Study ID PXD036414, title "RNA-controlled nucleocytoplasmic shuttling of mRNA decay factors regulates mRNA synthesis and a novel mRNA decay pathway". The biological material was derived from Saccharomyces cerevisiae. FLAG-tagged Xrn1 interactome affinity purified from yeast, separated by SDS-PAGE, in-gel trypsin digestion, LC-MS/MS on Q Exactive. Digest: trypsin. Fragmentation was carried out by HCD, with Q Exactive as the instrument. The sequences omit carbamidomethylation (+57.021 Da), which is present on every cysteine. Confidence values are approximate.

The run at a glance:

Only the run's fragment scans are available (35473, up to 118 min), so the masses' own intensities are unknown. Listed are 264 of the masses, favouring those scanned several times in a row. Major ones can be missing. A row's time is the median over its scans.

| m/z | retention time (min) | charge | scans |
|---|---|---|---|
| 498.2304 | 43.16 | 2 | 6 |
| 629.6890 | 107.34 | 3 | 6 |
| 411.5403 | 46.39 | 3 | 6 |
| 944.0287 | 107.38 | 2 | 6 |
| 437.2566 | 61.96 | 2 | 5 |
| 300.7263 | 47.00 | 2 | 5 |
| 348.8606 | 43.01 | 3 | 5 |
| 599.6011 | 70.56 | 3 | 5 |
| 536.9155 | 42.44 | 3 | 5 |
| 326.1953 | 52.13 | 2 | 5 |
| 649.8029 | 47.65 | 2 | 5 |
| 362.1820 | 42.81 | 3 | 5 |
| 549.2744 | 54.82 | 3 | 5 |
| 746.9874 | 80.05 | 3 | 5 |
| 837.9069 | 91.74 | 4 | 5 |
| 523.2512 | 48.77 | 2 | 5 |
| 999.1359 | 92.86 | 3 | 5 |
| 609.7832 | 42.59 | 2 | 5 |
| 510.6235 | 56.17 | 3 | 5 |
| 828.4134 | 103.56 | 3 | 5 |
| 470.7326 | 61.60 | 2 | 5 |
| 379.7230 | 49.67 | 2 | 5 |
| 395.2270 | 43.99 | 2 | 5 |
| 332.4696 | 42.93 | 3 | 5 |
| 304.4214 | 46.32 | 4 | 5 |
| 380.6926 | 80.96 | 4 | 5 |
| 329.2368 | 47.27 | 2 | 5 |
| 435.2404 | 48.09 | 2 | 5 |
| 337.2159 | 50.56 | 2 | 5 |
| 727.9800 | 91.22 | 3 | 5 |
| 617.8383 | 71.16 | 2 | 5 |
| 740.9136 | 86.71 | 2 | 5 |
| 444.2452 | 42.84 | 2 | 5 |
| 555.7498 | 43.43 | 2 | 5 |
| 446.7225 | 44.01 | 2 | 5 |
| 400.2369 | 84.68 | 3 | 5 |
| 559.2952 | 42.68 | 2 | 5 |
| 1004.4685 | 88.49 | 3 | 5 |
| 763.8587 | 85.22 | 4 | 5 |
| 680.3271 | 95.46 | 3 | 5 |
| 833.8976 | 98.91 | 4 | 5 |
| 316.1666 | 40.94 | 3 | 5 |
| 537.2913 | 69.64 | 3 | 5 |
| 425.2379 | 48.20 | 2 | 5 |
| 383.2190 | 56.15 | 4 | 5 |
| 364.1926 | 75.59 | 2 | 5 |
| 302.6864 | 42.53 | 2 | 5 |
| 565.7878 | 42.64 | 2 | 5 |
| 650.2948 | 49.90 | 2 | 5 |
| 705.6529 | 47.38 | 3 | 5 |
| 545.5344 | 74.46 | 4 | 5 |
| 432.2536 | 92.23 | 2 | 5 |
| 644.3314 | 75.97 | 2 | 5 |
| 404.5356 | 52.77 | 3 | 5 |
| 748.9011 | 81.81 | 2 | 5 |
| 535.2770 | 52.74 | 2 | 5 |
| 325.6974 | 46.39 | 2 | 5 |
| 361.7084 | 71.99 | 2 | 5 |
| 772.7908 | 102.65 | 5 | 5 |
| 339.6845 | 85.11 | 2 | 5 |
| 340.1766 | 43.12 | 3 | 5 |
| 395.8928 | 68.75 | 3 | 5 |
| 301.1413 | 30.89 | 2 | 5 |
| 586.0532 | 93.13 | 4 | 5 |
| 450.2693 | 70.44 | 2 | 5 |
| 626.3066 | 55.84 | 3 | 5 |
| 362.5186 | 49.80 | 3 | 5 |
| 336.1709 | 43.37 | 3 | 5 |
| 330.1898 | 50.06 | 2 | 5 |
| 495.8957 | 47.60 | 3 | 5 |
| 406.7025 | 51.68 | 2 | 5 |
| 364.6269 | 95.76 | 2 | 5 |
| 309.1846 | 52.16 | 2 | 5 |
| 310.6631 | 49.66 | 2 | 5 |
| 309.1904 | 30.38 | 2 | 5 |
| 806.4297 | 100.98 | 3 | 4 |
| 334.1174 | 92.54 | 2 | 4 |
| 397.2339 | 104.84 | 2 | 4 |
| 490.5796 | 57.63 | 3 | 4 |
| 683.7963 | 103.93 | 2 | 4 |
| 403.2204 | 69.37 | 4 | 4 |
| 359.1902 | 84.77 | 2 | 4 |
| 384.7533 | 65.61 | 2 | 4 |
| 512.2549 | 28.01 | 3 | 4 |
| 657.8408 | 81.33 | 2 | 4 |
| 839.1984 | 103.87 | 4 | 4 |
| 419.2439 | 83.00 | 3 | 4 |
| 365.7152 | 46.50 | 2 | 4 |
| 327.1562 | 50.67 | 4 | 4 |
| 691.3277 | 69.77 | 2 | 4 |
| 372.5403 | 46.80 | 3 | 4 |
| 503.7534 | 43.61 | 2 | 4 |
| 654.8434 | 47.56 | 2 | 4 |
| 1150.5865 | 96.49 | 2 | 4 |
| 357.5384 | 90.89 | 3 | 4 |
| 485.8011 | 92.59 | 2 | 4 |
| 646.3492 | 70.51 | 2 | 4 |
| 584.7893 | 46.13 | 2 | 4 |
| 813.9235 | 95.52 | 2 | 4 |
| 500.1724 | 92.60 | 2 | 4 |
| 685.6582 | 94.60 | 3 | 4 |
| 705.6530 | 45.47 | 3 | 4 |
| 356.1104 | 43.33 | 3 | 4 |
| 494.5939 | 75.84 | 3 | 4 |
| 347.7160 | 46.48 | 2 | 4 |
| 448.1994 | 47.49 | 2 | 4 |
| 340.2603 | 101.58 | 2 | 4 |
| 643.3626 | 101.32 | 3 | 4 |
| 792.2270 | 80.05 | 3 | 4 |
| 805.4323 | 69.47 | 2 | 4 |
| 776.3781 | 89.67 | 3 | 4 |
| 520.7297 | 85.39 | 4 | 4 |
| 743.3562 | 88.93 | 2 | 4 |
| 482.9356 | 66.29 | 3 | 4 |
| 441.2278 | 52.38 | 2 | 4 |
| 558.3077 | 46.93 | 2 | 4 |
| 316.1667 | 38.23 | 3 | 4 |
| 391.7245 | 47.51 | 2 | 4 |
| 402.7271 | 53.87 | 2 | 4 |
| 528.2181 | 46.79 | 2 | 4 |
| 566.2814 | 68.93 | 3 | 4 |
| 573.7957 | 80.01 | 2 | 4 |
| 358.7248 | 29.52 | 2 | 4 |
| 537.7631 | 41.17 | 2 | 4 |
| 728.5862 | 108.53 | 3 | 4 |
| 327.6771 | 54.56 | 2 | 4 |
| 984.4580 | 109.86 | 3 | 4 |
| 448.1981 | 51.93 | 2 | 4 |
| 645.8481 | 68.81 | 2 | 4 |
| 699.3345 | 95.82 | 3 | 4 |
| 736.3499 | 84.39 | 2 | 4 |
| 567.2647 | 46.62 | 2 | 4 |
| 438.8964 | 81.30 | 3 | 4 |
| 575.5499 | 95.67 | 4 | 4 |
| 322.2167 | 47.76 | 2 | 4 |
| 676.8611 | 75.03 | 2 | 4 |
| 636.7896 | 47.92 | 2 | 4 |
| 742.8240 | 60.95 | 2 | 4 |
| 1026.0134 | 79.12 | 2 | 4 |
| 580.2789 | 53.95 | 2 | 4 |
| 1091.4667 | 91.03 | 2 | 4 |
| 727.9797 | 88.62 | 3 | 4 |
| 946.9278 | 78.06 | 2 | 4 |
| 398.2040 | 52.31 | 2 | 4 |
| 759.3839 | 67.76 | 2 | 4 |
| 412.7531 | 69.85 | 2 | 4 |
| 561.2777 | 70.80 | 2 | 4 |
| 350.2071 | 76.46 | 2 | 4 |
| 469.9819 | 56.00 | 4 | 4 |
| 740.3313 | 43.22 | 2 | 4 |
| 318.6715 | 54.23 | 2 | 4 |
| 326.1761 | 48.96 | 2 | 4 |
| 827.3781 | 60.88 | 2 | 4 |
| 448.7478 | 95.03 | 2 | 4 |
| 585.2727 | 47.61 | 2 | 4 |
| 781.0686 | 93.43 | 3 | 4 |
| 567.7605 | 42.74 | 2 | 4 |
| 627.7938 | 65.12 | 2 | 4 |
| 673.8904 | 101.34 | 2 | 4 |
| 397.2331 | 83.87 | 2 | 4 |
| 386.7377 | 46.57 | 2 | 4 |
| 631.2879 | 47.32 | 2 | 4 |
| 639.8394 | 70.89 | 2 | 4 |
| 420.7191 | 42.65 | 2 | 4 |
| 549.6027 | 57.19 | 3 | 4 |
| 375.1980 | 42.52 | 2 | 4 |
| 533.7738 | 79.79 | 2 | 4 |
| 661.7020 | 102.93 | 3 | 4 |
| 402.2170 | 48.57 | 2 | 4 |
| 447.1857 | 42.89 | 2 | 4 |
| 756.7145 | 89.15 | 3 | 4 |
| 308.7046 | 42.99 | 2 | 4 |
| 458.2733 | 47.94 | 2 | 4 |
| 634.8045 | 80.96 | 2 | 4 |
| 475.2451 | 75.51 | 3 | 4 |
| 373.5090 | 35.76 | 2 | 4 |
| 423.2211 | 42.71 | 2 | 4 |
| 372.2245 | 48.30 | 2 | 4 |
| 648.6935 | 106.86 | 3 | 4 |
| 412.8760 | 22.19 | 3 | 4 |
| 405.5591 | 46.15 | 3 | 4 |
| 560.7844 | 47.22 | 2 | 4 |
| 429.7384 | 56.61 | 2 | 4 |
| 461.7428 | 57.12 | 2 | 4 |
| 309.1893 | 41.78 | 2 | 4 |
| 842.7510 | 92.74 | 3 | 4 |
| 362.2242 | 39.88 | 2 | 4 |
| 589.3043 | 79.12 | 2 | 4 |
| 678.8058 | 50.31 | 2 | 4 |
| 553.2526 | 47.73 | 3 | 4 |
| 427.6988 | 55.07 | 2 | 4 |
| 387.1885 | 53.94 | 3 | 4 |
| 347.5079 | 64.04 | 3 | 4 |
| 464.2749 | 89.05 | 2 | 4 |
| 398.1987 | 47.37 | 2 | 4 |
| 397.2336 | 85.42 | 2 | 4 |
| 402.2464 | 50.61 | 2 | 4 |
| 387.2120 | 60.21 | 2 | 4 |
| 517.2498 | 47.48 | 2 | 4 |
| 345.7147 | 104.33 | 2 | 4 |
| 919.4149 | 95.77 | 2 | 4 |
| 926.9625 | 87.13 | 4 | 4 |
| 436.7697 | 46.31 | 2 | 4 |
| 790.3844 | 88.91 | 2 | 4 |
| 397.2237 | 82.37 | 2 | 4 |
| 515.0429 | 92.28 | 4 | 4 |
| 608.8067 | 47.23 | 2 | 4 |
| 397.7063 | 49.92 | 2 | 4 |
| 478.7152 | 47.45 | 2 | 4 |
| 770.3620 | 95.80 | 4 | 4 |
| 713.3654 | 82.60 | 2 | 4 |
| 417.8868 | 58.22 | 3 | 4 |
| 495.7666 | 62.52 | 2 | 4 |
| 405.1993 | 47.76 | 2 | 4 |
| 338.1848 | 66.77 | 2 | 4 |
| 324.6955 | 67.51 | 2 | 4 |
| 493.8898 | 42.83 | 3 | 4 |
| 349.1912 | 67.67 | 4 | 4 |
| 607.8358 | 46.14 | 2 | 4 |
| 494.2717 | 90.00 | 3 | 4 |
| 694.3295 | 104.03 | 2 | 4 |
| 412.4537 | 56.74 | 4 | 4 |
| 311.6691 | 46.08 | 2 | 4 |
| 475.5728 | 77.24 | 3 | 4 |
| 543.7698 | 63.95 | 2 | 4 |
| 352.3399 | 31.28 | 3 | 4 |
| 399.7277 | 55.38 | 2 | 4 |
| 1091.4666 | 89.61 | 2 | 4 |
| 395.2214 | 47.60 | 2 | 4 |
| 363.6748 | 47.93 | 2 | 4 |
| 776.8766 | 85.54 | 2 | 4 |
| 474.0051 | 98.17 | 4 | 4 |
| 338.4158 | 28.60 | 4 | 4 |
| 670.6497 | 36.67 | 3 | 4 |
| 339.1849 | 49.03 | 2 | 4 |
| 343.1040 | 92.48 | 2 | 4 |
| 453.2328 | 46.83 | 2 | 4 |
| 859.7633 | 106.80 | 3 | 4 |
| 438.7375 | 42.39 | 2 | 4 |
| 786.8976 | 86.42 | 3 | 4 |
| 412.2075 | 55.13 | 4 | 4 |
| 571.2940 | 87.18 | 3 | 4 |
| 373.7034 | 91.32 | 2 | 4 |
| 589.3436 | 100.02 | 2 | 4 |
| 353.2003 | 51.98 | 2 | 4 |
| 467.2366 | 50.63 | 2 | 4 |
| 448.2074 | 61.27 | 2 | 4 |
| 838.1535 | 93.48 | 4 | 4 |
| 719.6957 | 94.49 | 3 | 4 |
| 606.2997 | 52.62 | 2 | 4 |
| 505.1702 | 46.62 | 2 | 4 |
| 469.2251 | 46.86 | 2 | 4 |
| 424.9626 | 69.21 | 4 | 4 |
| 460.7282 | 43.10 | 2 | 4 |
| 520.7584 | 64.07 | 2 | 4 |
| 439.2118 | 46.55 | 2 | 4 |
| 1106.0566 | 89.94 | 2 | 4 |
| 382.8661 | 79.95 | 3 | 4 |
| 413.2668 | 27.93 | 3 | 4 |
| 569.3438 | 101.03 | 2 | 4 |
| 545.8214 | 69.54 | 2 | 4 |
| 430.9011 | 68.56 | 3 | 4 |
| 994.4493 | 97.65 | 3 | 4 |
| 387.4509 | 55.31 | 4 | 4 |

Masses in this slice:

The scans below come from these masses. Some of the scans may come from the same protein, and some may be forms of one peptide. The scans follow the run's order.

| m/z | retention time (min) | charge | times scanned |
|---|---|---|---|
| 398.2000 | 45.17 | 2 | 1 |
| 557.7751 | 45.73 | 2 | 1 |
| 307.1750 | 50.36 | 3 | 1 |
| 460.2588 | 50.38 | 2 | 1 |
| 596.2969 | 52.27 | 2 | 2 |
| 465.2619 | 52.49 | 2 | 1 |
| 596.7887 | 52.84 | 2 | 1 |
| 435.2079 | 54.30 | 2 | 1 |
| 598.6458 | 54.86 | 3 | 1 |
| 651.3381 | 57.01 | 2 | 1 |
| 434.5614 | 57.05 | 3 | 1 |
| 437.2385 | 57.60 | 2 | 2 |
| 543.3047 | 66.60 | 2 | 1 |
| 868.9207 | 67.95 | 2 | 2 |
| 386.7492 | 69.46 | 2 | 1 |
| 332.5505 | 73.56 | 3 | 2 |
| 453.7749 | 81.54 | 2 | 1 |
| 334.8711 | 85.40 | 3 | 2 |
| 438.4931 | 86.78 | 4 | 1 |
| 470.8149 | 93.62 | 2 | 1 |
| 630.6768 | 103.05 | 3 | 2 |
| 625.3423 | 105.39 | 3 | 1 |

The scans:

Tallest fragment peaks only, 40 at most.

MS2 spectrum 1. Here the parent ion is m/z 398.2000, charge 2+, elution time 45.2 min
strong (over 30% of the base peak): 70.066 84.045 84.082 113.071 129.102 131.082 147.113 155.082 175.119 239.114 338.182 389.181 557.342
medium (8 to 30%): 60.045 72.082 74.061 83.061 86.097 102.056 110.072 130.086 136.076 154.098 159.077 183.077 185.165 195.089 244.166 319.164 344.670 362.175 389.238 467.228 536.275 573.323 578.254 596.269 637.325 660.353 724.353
Candidate: ASTM[+15.9949]LEK
Match confidence: very high, 99%
From: Eukaryotic translation initiation factor 5B (FUN12, P39730)
Peak annotations: {"imm(S)": 60.045, "imm(T)": 74.061, "imm(E-H2O)": 84.045, "imm(K-NH3)": 84.082, "imm(L/I)": 86.097, "imm(E)": 102.056, "y1-H2O": 129.102, "y1-NH3": 130.086, "a2": 131.082, "y1": 147.113, "b2": 159.077, "y5^2": 319.164, "internal-TM[+15.9949]L": 362.175, "y3": 389.238, "y4": 536.275, "y5-CH4SO": 573.323, "y5": 637.325, "y6-CH4SO": 660.353, "y6": 724.353}

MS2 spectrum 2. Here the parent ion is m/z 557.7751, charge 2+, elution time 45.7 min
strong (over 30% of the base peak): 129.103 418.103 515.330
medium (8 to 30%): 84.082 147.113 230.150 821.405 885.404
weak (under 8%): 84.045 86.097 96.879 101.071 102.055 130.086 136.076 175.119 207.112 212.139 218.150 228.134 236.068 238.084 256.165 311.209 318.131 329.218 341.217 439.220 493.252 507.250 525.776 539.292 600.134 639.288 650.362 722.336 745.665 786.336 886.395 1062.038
Candidate: TKVM[+15.9949]AEYEK
Match confidence: very high, 99%
From: Eukaryotic translation initiation factor 5B (FUN12, P39730)
Peak annotations: {"imm(E-H2O)": 84.045, "imm(K-NH3)": 84.082, "imm(E)": 102.055, "y1-H2O": 129.103, "y1-NH3": 130.086, "imm(Y)": 136.076, "y1": 147.113, "b2-H2O": 212.139, "b2": 230.150, "b3-H2O": 311.209, "b3": 329.218, "y3": 439.220, "y8^2": 507.250, "precursor-CH4SO^2": 525.776, "y6-CH4SO": 722.336, "y6": 786.336, "y7-CH4SO": 821.405, "y7": 885.404}

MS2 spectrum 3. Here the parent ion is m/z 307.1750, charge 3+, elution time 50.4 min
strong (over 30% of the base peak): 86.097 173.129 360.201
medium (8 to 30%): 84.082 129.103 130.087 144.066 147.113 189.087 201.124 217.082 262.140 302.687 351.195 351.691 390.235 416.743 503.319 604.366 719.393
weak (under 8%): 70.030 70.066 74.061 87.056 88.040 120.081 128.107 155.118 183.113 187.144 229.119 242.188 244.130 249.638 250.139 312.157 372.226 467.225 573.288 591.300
Candidate: SIDTLKDK
Match confidence: very high, 99%
From: Eukaryotic translation initiation factor 5B (FUN12, P39730)
Peak annotations: {"y1^2": 74.061, "imm(K-NH3)": 84.082, "imm(L/I)": 86.097, "imm(D)": 88.040, "y1-H2O": 129.103, "y1-NH3": 130.087, "y1": 147.113, "a2": 173.129, "b2-H2O": 183.113, "internal-DT-CO": 189.087, "b2": 201.124, "internal-DT": 217.082, "internal-ID": 229.119, "internal-LK": 242.188, "y2-H2O": 244.130, "y2": 262.140, "y5^2": 302.687, "y6-H2O^2": 351.195, "y6-NH3^2": 351.691, "y6^2": 360.201, "y3-H2O": 372.226, "y3": 390.235, "y7^2": 416.743, "y4": 503.319, "y5": 604.366, "y6": 719.393}

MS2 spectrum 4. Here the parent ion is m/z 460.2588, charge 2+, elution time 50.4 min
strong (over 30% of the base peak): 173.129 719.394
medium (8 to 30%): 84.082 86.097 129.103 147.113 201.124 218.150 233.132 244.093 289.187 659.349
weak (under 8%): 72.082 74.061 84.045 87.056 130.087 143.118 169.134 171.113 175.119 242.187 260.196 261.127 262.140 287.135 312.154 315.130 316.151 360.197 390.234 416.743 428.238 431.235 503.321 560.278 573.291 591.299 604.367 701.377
The same neutral mass as scan 3, at another charge and at about the same time. Shared peaks include scan 3's y1, y2, y3, y4, y5, y6, y6^2 and y7^2.
Candidate: SIDTLKDK
Match confidence: very high, 99%
From: Eukaryotic translation initiation factor 5B (FUN12, P39730)
Peak annotations: {"imm(T)": 74.061, "imm(K-NH3)": 84.082, "imm(L/I)": 86.097, "y1-H2O": 129.103, "y1-NH3": 130.087, "y1": 147.113, "a2": 173.129, "b2": 201.124, "internal-LK": 242.187, "y2": 262.140, "b3": 316.151, "y6^2": 360.197, "y3": 390.234, "y7^2": 416.743, "y4": 503.321, "y5": 604.367, "y6-H2O": 701.377, "y6": 719.394}

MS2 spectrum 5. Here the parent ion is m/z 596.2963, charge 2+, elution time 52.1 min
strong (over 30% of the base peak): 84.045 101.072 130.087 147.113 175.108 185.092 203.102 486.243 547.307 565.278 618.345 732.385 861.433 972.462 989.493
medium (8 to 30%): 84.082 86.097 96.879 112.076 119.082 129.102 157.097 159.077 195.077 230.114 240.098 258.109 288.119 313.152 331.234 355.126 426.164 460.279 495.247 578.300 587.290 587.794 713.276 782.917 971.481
Candidate: TTQENASEAIK
Match confidence: very high, 99%
From: Eukaryotic translation initiation factor 5B (FUN12, P39730)
Peak annotations: {"imm(E-H2O)": 84.045, "imm(K-NH3)": 84.082, "imm(L/I)": 86.097, "imm(Q)": 101.072, "y1-H2O": 129.102, "y1-NH3": 130.087, "y1": 147.113, "internal-AS": 159.077, "a2": 175.108, "b2-H2O": 185.092, "b2": 203.102, "internal-TQ": 230.114, "internal-QE-H2O": 240.098, "internal-QE": 258.109, "internal-ASE": 288.119, "b3-H2O": 313.152, "y3": 331.234, "y4": 460.279, "y9-H2O^2": 486.243, "y9^2": 495.247, "y5": 547.307, "precursor-H2O^2": 587.290, "precursor-H2O^2 iso1": 587.794, "y6": 618.345, "y7": 732.385, "y8": 861.433, "y9-H2O": 971.481, "y9-NH3": 972.462, "y9": 989.493}

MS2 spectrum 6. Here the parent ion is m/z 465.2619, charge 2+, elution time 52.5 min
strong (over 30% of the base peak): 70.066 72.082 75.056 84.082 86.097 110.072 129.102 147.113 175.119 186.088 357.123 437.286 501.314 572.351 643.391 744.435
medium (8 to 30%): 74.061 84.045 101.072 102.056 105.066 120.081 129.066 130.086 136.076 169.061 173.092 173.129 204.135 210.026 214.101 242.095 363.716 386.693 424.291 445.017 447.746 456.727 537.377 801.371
Candidate: GQTAAGVAVR
Match confidence: very high, 99%
From: Eukaryotic translation initiation factor 5B (FUN12, P39730)
Peak annotations: {"imm(V)": 72.082, "imm(T)": 74.061, "imm(Q-NH3)": 84.045, "imm(Q)": 101.072, "b2-NH3": 169.061, "y1": 175.119, "b2": 186.088, "y8-H2O^2": 363.716, "y5": 501.314, "y6": 572.351, "y7": 643.391, "y8": 744.435}

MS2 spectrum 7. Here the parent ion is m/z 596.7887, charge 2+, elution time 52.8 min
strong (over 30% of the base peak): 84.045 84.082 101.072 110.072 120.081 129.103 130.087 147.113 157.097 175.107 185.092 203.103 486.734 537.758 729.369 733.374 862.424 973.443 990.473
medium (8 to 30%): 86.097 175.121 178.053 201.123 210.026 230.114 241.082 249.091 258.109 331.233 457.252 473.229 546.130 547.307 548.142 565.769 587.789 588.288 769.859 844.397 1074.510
Relative to scan 5, the neutral mass is about 0.98 Da heavier. Recurring here: that scan's b2, y1, y3 and y5. Moved by the same mass: scan 5's y7 to 733.374, y8 to 862.424, y9 to 990.473.
Candidate: TTQEN[+0.9840]ASEAIK
Match confidence: high, 95%
From: Eukaryotic translation initiation factor 5B (FUN12, P39730)
Peak annotations: {"imm(E-H2O)": 84.045, "imm(K-NH3)": 84.082, "imm(L/I)": 86.097, "imm(Q)": 101.072, "y1-H2O": 129.103, "y1-NH3": 130.087, "y1": 147.113, "a2": 175.107, "b2-H2O": 185.092, "b2": 203.103, "internal-TQ": 230.114, "internal-QE": 258.109, "y3": 331.233, "y9-H2O^2": 486.734, "y10-NH3^2": 537.758, "y5": 547.307, "precursor-H2O^2": 587.789, "precursor-H2O^2 iso1": 588.288, "y7": 733.374, "y8-H2O": 844.397, "y8": 862.424, "y9-NH3": 973.443, "y9": 990.473, "y10-NH3": 1074.510}

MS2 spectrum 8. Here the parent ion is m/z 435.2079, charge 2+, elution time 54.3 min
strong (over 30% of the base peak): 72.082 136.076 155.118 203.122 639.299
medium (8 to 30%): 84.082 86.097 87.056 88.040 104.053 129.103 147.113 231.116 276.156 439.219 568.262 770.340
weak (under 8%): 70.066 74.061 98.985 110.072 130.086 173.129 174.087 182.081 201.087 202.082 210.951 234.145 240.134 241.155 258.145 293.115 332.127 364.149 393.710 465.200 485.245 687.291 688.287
Candidate: VMAEYEK
Match confidence: very high, 99%
From: Eukaryotic translation initiation factor 5B (FUN12, P39730)
Peak annotations: {"imm(V)": 72.082, "imm(K-NH3)": 84.082, "imm(M)": 104.053, "y1-H2O": 129.103, "y1-NH3": 130.086, "imm(Y)": 136.076, "y1": 147.113, "internal-AE": 201.087, "a2": 203.122, "b2": 231.116, "y2-H2O": 258.145, "y2": 276.156, "internal-EY": 293.115, "internal-MAE": 332.127, "internal-AEY": 364.149, "y3": 439.219, "y4": 568.262, "y5": 639.299, "y6": 770.340}

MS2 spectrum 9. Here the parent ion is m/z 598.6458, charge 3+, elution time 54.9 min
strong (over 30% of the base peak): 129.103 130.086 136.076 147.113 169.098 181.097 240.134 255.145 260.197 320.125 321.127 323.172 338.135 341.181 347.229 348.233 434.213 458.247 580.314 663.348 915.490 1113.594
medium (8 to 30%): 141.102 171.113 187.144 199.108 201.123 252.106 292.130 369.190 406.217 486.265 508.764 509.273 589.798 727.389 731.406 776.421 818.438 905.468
Candidate: PAATPAATPTPSSASPNKK
Match confidence: high, 90%
From: Eukaryotic translation initiation factor 5B (FUN12, P39730)
Peak annotations: {"y1-H2O": 129.103, "y1-NH3": 130.086, "a2": 141.102, "y1": 147.113, "b2": 169.098, "internal-TP-CO": 171.113, "internal-TP-H2O": 181.097, "internal-TP": 199.108, "b3": 240.134, "b4-H2O": 323.172, "b4": 341.181, "y9^2": 458.247, "b6": 509.273, "b7": 580.314, "b8-H2O": 663.348, "y15^2": 727.389, "y7": 731.406, "y8": 818.438, "y9": 915.490, "y11": 1113.594}

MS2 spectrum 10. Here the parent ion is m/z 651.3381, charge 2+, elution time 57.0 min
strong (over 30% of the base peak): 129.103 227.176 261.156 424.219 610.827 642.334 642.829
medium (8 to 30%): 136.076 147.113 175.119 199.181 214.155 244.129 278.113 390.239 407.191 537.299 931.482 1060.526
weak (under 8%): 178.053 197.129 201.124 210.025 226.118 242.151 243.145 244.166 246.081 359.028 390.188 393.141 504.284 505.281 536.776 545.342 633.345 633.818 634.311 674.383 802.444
Candidate: QLEEQEKLER
Match confidence: very high, 99%
From: Eukaryotic translation initiation factor 5B (FUN12, P39730)
Peak annotations: {"y1": 175.119, "a2": 214.155, "b2": 242.151, "y4": 545.342, "precursor-H2O^2": 642.334, "precursor-NH3^2": 642.829, "y5": 674.383, "y6": 802.444, "y7": 931.482, "y8": 1060.526}

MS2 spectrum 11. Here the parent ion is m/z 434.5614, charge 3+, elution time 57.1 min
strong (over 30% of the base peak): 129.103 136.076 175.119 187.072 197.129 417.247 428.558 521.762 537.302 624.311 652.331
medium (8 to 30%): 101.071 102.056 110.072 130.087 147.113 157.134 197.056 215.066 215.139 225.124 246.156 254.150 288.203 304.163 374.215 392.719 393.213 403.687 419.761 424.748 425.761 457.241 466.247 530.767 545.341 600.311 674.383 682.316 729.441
Same neutral mass as scan 10, in a different charge state and at about the same time. Shared peaks include that scan's y1, y4 and y5.
Candidate: QLEEQEKLER
Match confidence: very high, 99%
From: Eukaryotic translation initiation factor 5B (FUN12, P39730)
Peak annotations: {"a1": 101.071, "imm(E)": 102.056, "y1": 175.119, "b2-NH3": 225.124, "y2": 304.163, "y6-H2O^2": 392.719, "y6-NH3^2": 393.213, "y3": 417.247, "precursor-H2O^3": 428.558, "y7-H2O^2": 457.241, "y7^2": 466.247, "y8-H2O^2": 521.762, "y8^2": 530.767, "y4": 545.341, "y5": 674.383}

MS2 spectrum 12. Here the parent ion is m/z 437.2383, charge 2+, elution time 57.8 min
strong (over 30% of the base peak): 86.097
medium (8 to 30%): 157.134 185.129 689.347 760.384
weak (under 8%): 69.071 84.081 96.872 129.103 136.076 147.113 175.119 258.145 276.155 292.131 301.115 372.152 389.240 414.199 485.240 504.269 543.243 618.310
Candidate: IAANDLEK
Match confidence: very high, 99%
From: Eukaryotic translation initiation factor 5B (FUN12, P39730)
Peak annotations: {"imm(K-NH3)": 84.081, "imm(L/I)": 86.097, "y1-H2O": 129.103, "y1": 147.113, "a2": 157.134, "b2": 185.129, "y2-H2O": 258.145, "y2": 276.155, "internal-AND": 301.115, "internal-AAND": 372.152, "y3": 389.240, "internal-ANDL": 414.199, "b5": 485.240, "y4": 504.269, "y5": 618.310, "y6": 689.347, "y7": 760.384}

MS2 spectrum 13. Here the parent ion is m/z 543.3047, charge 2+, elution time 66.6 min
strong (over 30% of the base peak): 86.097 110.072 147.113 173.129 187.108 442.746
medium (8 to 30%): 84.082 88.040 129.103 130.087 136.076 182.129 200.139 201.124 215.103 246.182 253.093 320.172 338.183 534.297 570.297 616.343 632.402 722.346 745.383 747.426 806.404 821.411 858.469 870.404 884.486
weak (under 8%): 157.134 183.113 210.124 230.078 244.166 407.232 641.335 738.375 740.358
Candidate: SLHDSLSVVK at M+1
Match confidence: high, 90%
From: T-complex protein 1 subunit alpha (TCP1, P12612)
Peak annotations: {"imm(K-NH3)": 84.082, "imm(L/I)": 86.097, "imm(D)": 88.040, "imm(H)": 110.072, "y1-H2O": 129.103, "y1-NH3": 130.087, "y1": 147.113, "a2": 173.129, "b2-H2O": 183.113, "internal-SV": 187.108, "b2": 201.124, "y2": 246.182, "internal-HD": 253.093, "b3-H2O": 320.172, "b3": 338.183, "y8^2": 442.746, "y6": 632.402, "b7-H2O": 722.346, "b7": 740.358, "y7": 747.426, "b8-H2O": 821.411, "y8": 884.486}
Likely interfering peptide: DVDNAYM[+15.9949]IK, 2+, precursor 542.75. Ions: b2 215.103, y3 407.232, y4 570.297, y5 641.335, y7 870.404

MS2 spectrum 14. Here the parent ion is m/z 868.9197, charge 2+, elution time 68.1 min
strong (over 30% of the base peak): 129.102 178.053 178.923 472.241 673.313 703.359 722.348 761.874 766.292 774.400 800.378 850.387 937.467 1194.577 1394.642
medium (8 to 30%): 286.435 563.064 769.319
Candidate: VDKEAEQYAEQEGIK
Match confidence: very high, 99%
From: Eukaryotic translation initiation factor 5B (FUN12, P39730)
Peak annotations: {"y1-H2O": 129.102, "b4": 472.241, "y6": 703.359, "y13^2": 761.874, "y7": 774.400, "b7": 800.378, "y8": 937.467, "y10": 1194.577, "y12": 1394.642}

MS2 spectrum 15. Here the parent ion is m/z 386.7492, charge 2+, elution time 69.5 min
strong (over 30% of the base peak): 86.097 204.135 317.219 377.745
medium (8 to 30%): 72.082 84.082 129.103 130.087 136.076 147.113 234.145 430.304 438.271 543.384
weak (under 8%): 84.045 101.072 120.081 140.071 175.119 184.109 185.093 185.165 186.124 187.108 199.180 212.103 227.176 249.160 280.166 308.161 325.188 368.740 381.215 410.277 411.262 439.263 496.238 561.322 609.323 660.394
Candidate: QTLILGK
Match confidence: very high, 99%
From: Eukaryotic translation initiation factor 5B (FUN12, P39730)
Peak annotations: {"imm(Q-NH3)": 84.045, "imm(K-NH3)": 84.082, "imm(L/I)": 86.097, "a1": 101.072, "y1-H2O": 129.103, "y1-NH3": 130.087, "y1": 147.113, "y2-H2O": 186.124, "y2-NH3": 187.108, "internal-LI-CO": 199.180, "y2": 204.135, "b2-H2O": 212.103, "internal-LI": 227.176, "y3": 317.219, "b3-H2O": 325.188, "precursor-H2O^2": 377.745, "y4": 430.304, "b4-H2O": 438.271, "y5": 543.384}

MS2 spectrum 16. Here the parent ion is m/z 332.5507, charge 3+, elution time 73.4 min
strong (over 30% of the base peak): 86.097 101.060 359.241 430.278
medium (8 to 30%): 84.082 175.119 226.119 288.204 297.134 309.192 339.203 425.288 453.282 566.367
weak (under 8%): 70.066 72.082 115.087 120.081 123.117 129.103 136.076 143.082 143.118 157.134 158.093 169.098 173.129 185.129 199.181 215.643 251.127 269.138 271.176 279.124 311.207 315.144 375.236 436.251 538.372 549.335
Candidate: KVPAGLAALR
Match confidence: very high, 99%
From: Eukaryotic translation initiation factor 5B (FUN12, P39730)
Peak annotations: {"imm(P)": 70.066, "imm(V)": 72.082, "imm(K-NH3)": 84.082, "imm(L/I)": 86.097, "internal-AA-CO": 115.087, "internal-AA": 143.082, "internal-LA-CO": 157.134, "y1-NH3": 158.093, "internal-PA": 169.098, "y1": 175.119, "internal-LA": 185.129, "y4^2": 215.643, "internal-PAG": 226.119, "y2-NH3": 271.176, "y2": 288.204, "internal-PAGL": 339.203, "y3": 359.241, "a5": 425.288, "y4": 430.278, "b5": 453.282, "a6": 538.372, "b6-NH3": 549.335, "b6": 566.367}

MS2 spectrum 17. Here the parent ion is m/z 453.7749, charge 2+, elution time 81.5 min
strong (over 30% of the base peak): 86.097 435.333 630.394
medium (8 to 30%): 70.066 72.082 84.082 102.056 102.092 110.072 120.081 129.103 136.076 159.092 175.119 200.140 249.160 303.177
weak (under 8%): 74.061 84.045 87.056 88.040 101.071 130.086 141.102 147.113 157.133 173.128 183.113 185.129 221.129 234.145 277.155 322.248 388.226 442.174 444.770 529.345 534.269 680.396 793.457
Candidate: LYTQLLR
Match confidence: high, 95%
From: Mitochondrial COX1 translation regulator PET309 (PET309, P32522)
Peak annotations: {"imm(T)": 74.061, "imm(Q-NH3)": 84.045, "imm(L/I)": 86.097, "imm(Q)": 101.071, "imm(Y)": 136.076, "y1": 175.119, "a2": 249.160, "b2": 277.155, "y6-H2O^2": 388.226, "precursor-H2O^2": 444.770, "y4": 529.345, "y5": 630.394, "y6": 793.457}

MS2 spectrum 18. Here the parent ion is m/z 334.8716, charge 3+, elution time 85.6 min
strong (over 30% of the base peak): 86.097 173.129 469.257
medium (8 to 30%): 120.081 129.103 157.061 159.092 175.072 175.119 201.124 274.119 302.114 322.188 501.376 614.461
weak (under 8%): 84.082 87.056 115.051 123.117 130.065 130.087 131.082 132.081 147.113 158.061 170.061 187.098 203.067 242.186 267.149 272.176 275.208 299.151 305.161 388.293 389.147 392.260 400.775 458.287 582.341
Candidate: SDWLLLKK
Match confidence: very high, 99%
From: Eukaryotic translation initiation factor 5B (FUN12, P39730)
Peak annotations: {"imm(K-NH3)": 84.082, "imm(L/I)": 86.097, "y1-H2O": 129.103, "y1-NH3": 130.087, "y1": 147.113, "imm(W)": 159.092, "a2": 175.072, "b2": 203.067, "y2": 275.208, "y3": 388.293, "b3": 389.147, "y6-NH3^2": 392.260, "y6^2": 400.775, "y7^2": 458.287, "y4": 501.376, "y5": 614.461}

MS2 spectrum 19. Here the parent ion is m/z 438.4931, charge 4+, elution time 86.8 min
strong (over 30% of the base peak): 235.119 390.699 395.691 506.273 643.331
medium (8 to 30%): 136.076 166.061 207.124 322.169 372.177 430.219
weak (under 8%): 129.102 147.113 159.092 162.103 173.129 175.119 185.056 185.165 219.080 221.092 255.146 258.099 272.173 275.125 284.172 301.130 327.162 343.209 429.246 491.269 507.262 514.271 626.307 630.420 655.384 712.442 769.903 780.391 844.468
Candidate: IVDDTLIHGYNLIHK
Match confidence: high, 90%
From: Mitochondrial COX1 translation regulator PET309 (PET309, P32522)
Peak annotations: {"y1-H2O": 129.102, "imm(Y)": 136.076, "y1": 147.113, "a2": 185.165, "y2": 284.172, "y8^2": 491.269, "y13^2": 769.903, "y7": 844.468}

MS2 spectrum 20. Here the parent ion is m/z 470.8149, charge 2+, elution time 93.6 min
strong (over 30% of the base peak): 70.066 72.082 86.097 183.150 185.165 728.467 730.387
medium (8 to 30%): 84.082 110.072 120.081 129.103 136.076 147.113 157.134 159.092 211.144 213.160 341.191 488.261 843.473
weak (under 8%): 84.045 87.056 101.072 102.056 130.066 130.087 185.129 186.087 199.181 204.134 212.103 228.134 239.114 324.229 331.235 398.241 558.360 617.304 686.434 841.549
Candidate: VLGINILAK
Match confidence: very high, 98%
From: AP-1 complex subunit gamma-1 (APL4, Q12028)
Peak annotations: {"imm(V)": 72.082, "imm(K-NH3)": 84.082, "imm(L/I)": 86.097, "imm(N)": 87.056, "y1-H2O": 129.103, "y1-NH3": 130.087, "y1": 147.113, "a2": 185.165, "b2": 213.160, "y3": 331.235, "internal-LGIN": 398.241, "y5": 558.360, "y7": 728.467, "y8": 841.549}

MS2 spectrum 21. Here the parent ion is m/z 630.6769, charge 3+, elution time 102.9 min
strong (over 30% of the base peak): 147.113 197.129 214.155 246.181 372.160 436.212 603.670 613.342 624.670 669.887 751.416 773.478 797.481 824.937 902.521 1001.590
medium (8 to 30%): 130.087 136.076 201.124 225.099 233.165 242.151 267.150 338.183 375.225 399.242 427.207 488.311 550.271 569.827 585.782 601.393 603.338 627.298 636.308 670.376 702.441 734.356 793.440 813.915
Candidate: QLM[+15.9949]YLSHVEATILEVK
Match confidence: very high, 99%
From: Eukaryotic translation initiation factor 5B (FUN12, P39730)
Peak annotations: {"y1-NH3": 130.087, "imm(Y)": 136.076, "y1": 147.113, "internal-LS": 201.124, "a2": 214.155, "internal-SH": 225.099, "b2": 242.151, "y2": 246.181, "internal-LSH": 338.183, "b3-NH3": 372.160, "y3": 375.225, "b7-H2O^2": 436.212, "y4": 488.311, "b9-H2O^2": 550.271, "y10^2": 569.827, "b10-H2O^2": 585.782, "y5": 601.393, "y11^2": 613.342, "precursor-H2O^3": 624.670, "b11-H2O^2": 636.308, "y12^2": 669.887, "y6": 702.441, "b6-H2O": 734.356, "y13^2": 751.416, "y7": 773.478, "b14-H2O^2": 813.915, "y14^2": 824.937, "y8": 902.521, "y9": 1001.590}

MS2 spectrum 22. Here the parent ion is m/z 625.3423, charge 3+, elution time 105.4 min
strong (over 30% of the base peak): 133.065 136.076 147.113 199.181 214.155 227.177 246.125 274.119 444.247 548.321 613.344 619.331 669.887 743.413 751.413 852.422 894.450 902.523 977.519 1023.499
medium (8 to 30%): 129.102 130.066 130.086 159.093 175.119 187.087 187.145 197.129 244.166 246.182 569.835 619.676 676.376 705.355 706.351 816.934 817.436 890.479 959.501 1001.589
Relative to scan 21, the neutral mass is about 16.00 Da lighter. The peaks in common include that scan's y1, y2, y8, y9, y10^2, y11^2, y12^2 and y13^2. Moved by the same mass, divided by the ion's charge: that scan's y14^2 to 816.934.
Candidate: QLMYLSHVEATILEVK
Match confidence: very high, 99%
From: Eukaryotic translation initiation factor 5B (FUN12, P39730)
Peak annotations: {"y1-H2O": 129.102, "y1-NH3": 130.086, "imm(Y)": 136.076, "y1": 147.113, "a2": 214.155, "y2": 246.182, "y10^2": 569.835, "y11^2": 613.344, "precursor-H2O^3": 619.331, "precursor-NH3^3": 619.676, "y12^2": 669.887, "y13^2": 751.413, "y14^2": 816.934, "y14^2 iso1": 817.436, "y8": 902.523, "y9": 1001.589}

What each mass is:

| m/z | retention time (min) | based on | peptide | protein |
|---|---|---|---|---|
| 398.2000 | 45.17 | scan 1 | ASTM[+15.9949]LEK | FUN12 |
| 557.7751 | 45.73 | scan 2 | TKVM[+15.9949]AEYEK | FUN12 |
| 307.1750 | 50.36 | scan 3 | SIDTLKDK | FUN12 |
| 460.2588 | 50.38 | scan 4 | SIDTLKDK | FUN12 |
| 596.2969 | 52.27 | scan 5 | TTQENASEAIK | FUN12 |
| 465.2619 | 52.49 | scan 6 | GQTAAGVAVR | FUN12 |
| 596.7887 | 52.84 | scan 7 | TTQEN[+0.9840]ASEAIK | FUN12 |
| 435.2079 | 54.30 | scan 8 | VMAEYEK | FUN12 |
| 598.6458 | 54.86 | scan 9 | PAATPAATPTPSSASPNKK | FUN12 |
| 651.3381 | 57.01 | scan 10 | QLEEQEKLER | FUN12 |
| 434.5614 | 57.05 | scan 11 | QLEEQEKLER | FUN12 |
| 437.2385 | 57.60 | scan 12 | IAANDLEK | FUN12 |
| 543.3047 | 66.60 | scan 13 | SLHDSLSVVK at M+1 | TCP1 |
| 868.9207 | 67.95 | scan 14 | VDKEAEQYAEQEGIK | FUN12 |
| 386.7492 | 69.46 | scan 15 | QTLILGK | FUN12 |
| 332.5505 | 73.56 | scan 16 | KVPAGLAALR | FUN12 |
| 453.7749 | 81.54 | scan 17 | LYTQLLR | PET309 |
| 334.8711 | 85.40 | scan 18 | SDWLLLKK | FUN12 |
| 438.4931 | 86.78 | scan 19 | IVDDTLIHGYNLIHK | PET309 |
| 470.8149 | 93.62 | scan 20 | VLGINILAK | APL4 |
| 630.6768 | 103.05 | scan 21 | QLM[+15.9949]YLSHVEATILEVK | FUN12 |
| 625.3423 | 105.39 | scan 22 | QLMYLSHVEATILEVK | FUN12 |

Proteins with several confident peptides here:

- Scans 1, 2, 3, 4, 5, 6, 7, 8, 9, 10, 11, 12, 14, 15, 16, 18, 21 and 22: 14 peptides of Eukaryotic translation initiation factor 5B (FUN12, P39730). These scans cover residues 165-174, 182-191, 288-298, 383-401, 456-464, 623-638, 707-714, 795-801, 815-829, 910-916, 933-942, 971-978 and 987-994 of its 1002 residues.
- Scans 17 and 19: 2 peptides of Mitochondrial COX1 translation regulator PET309 (PET309, P32522). These scans cover residues 368-374 and 833-847 of its 965 residues.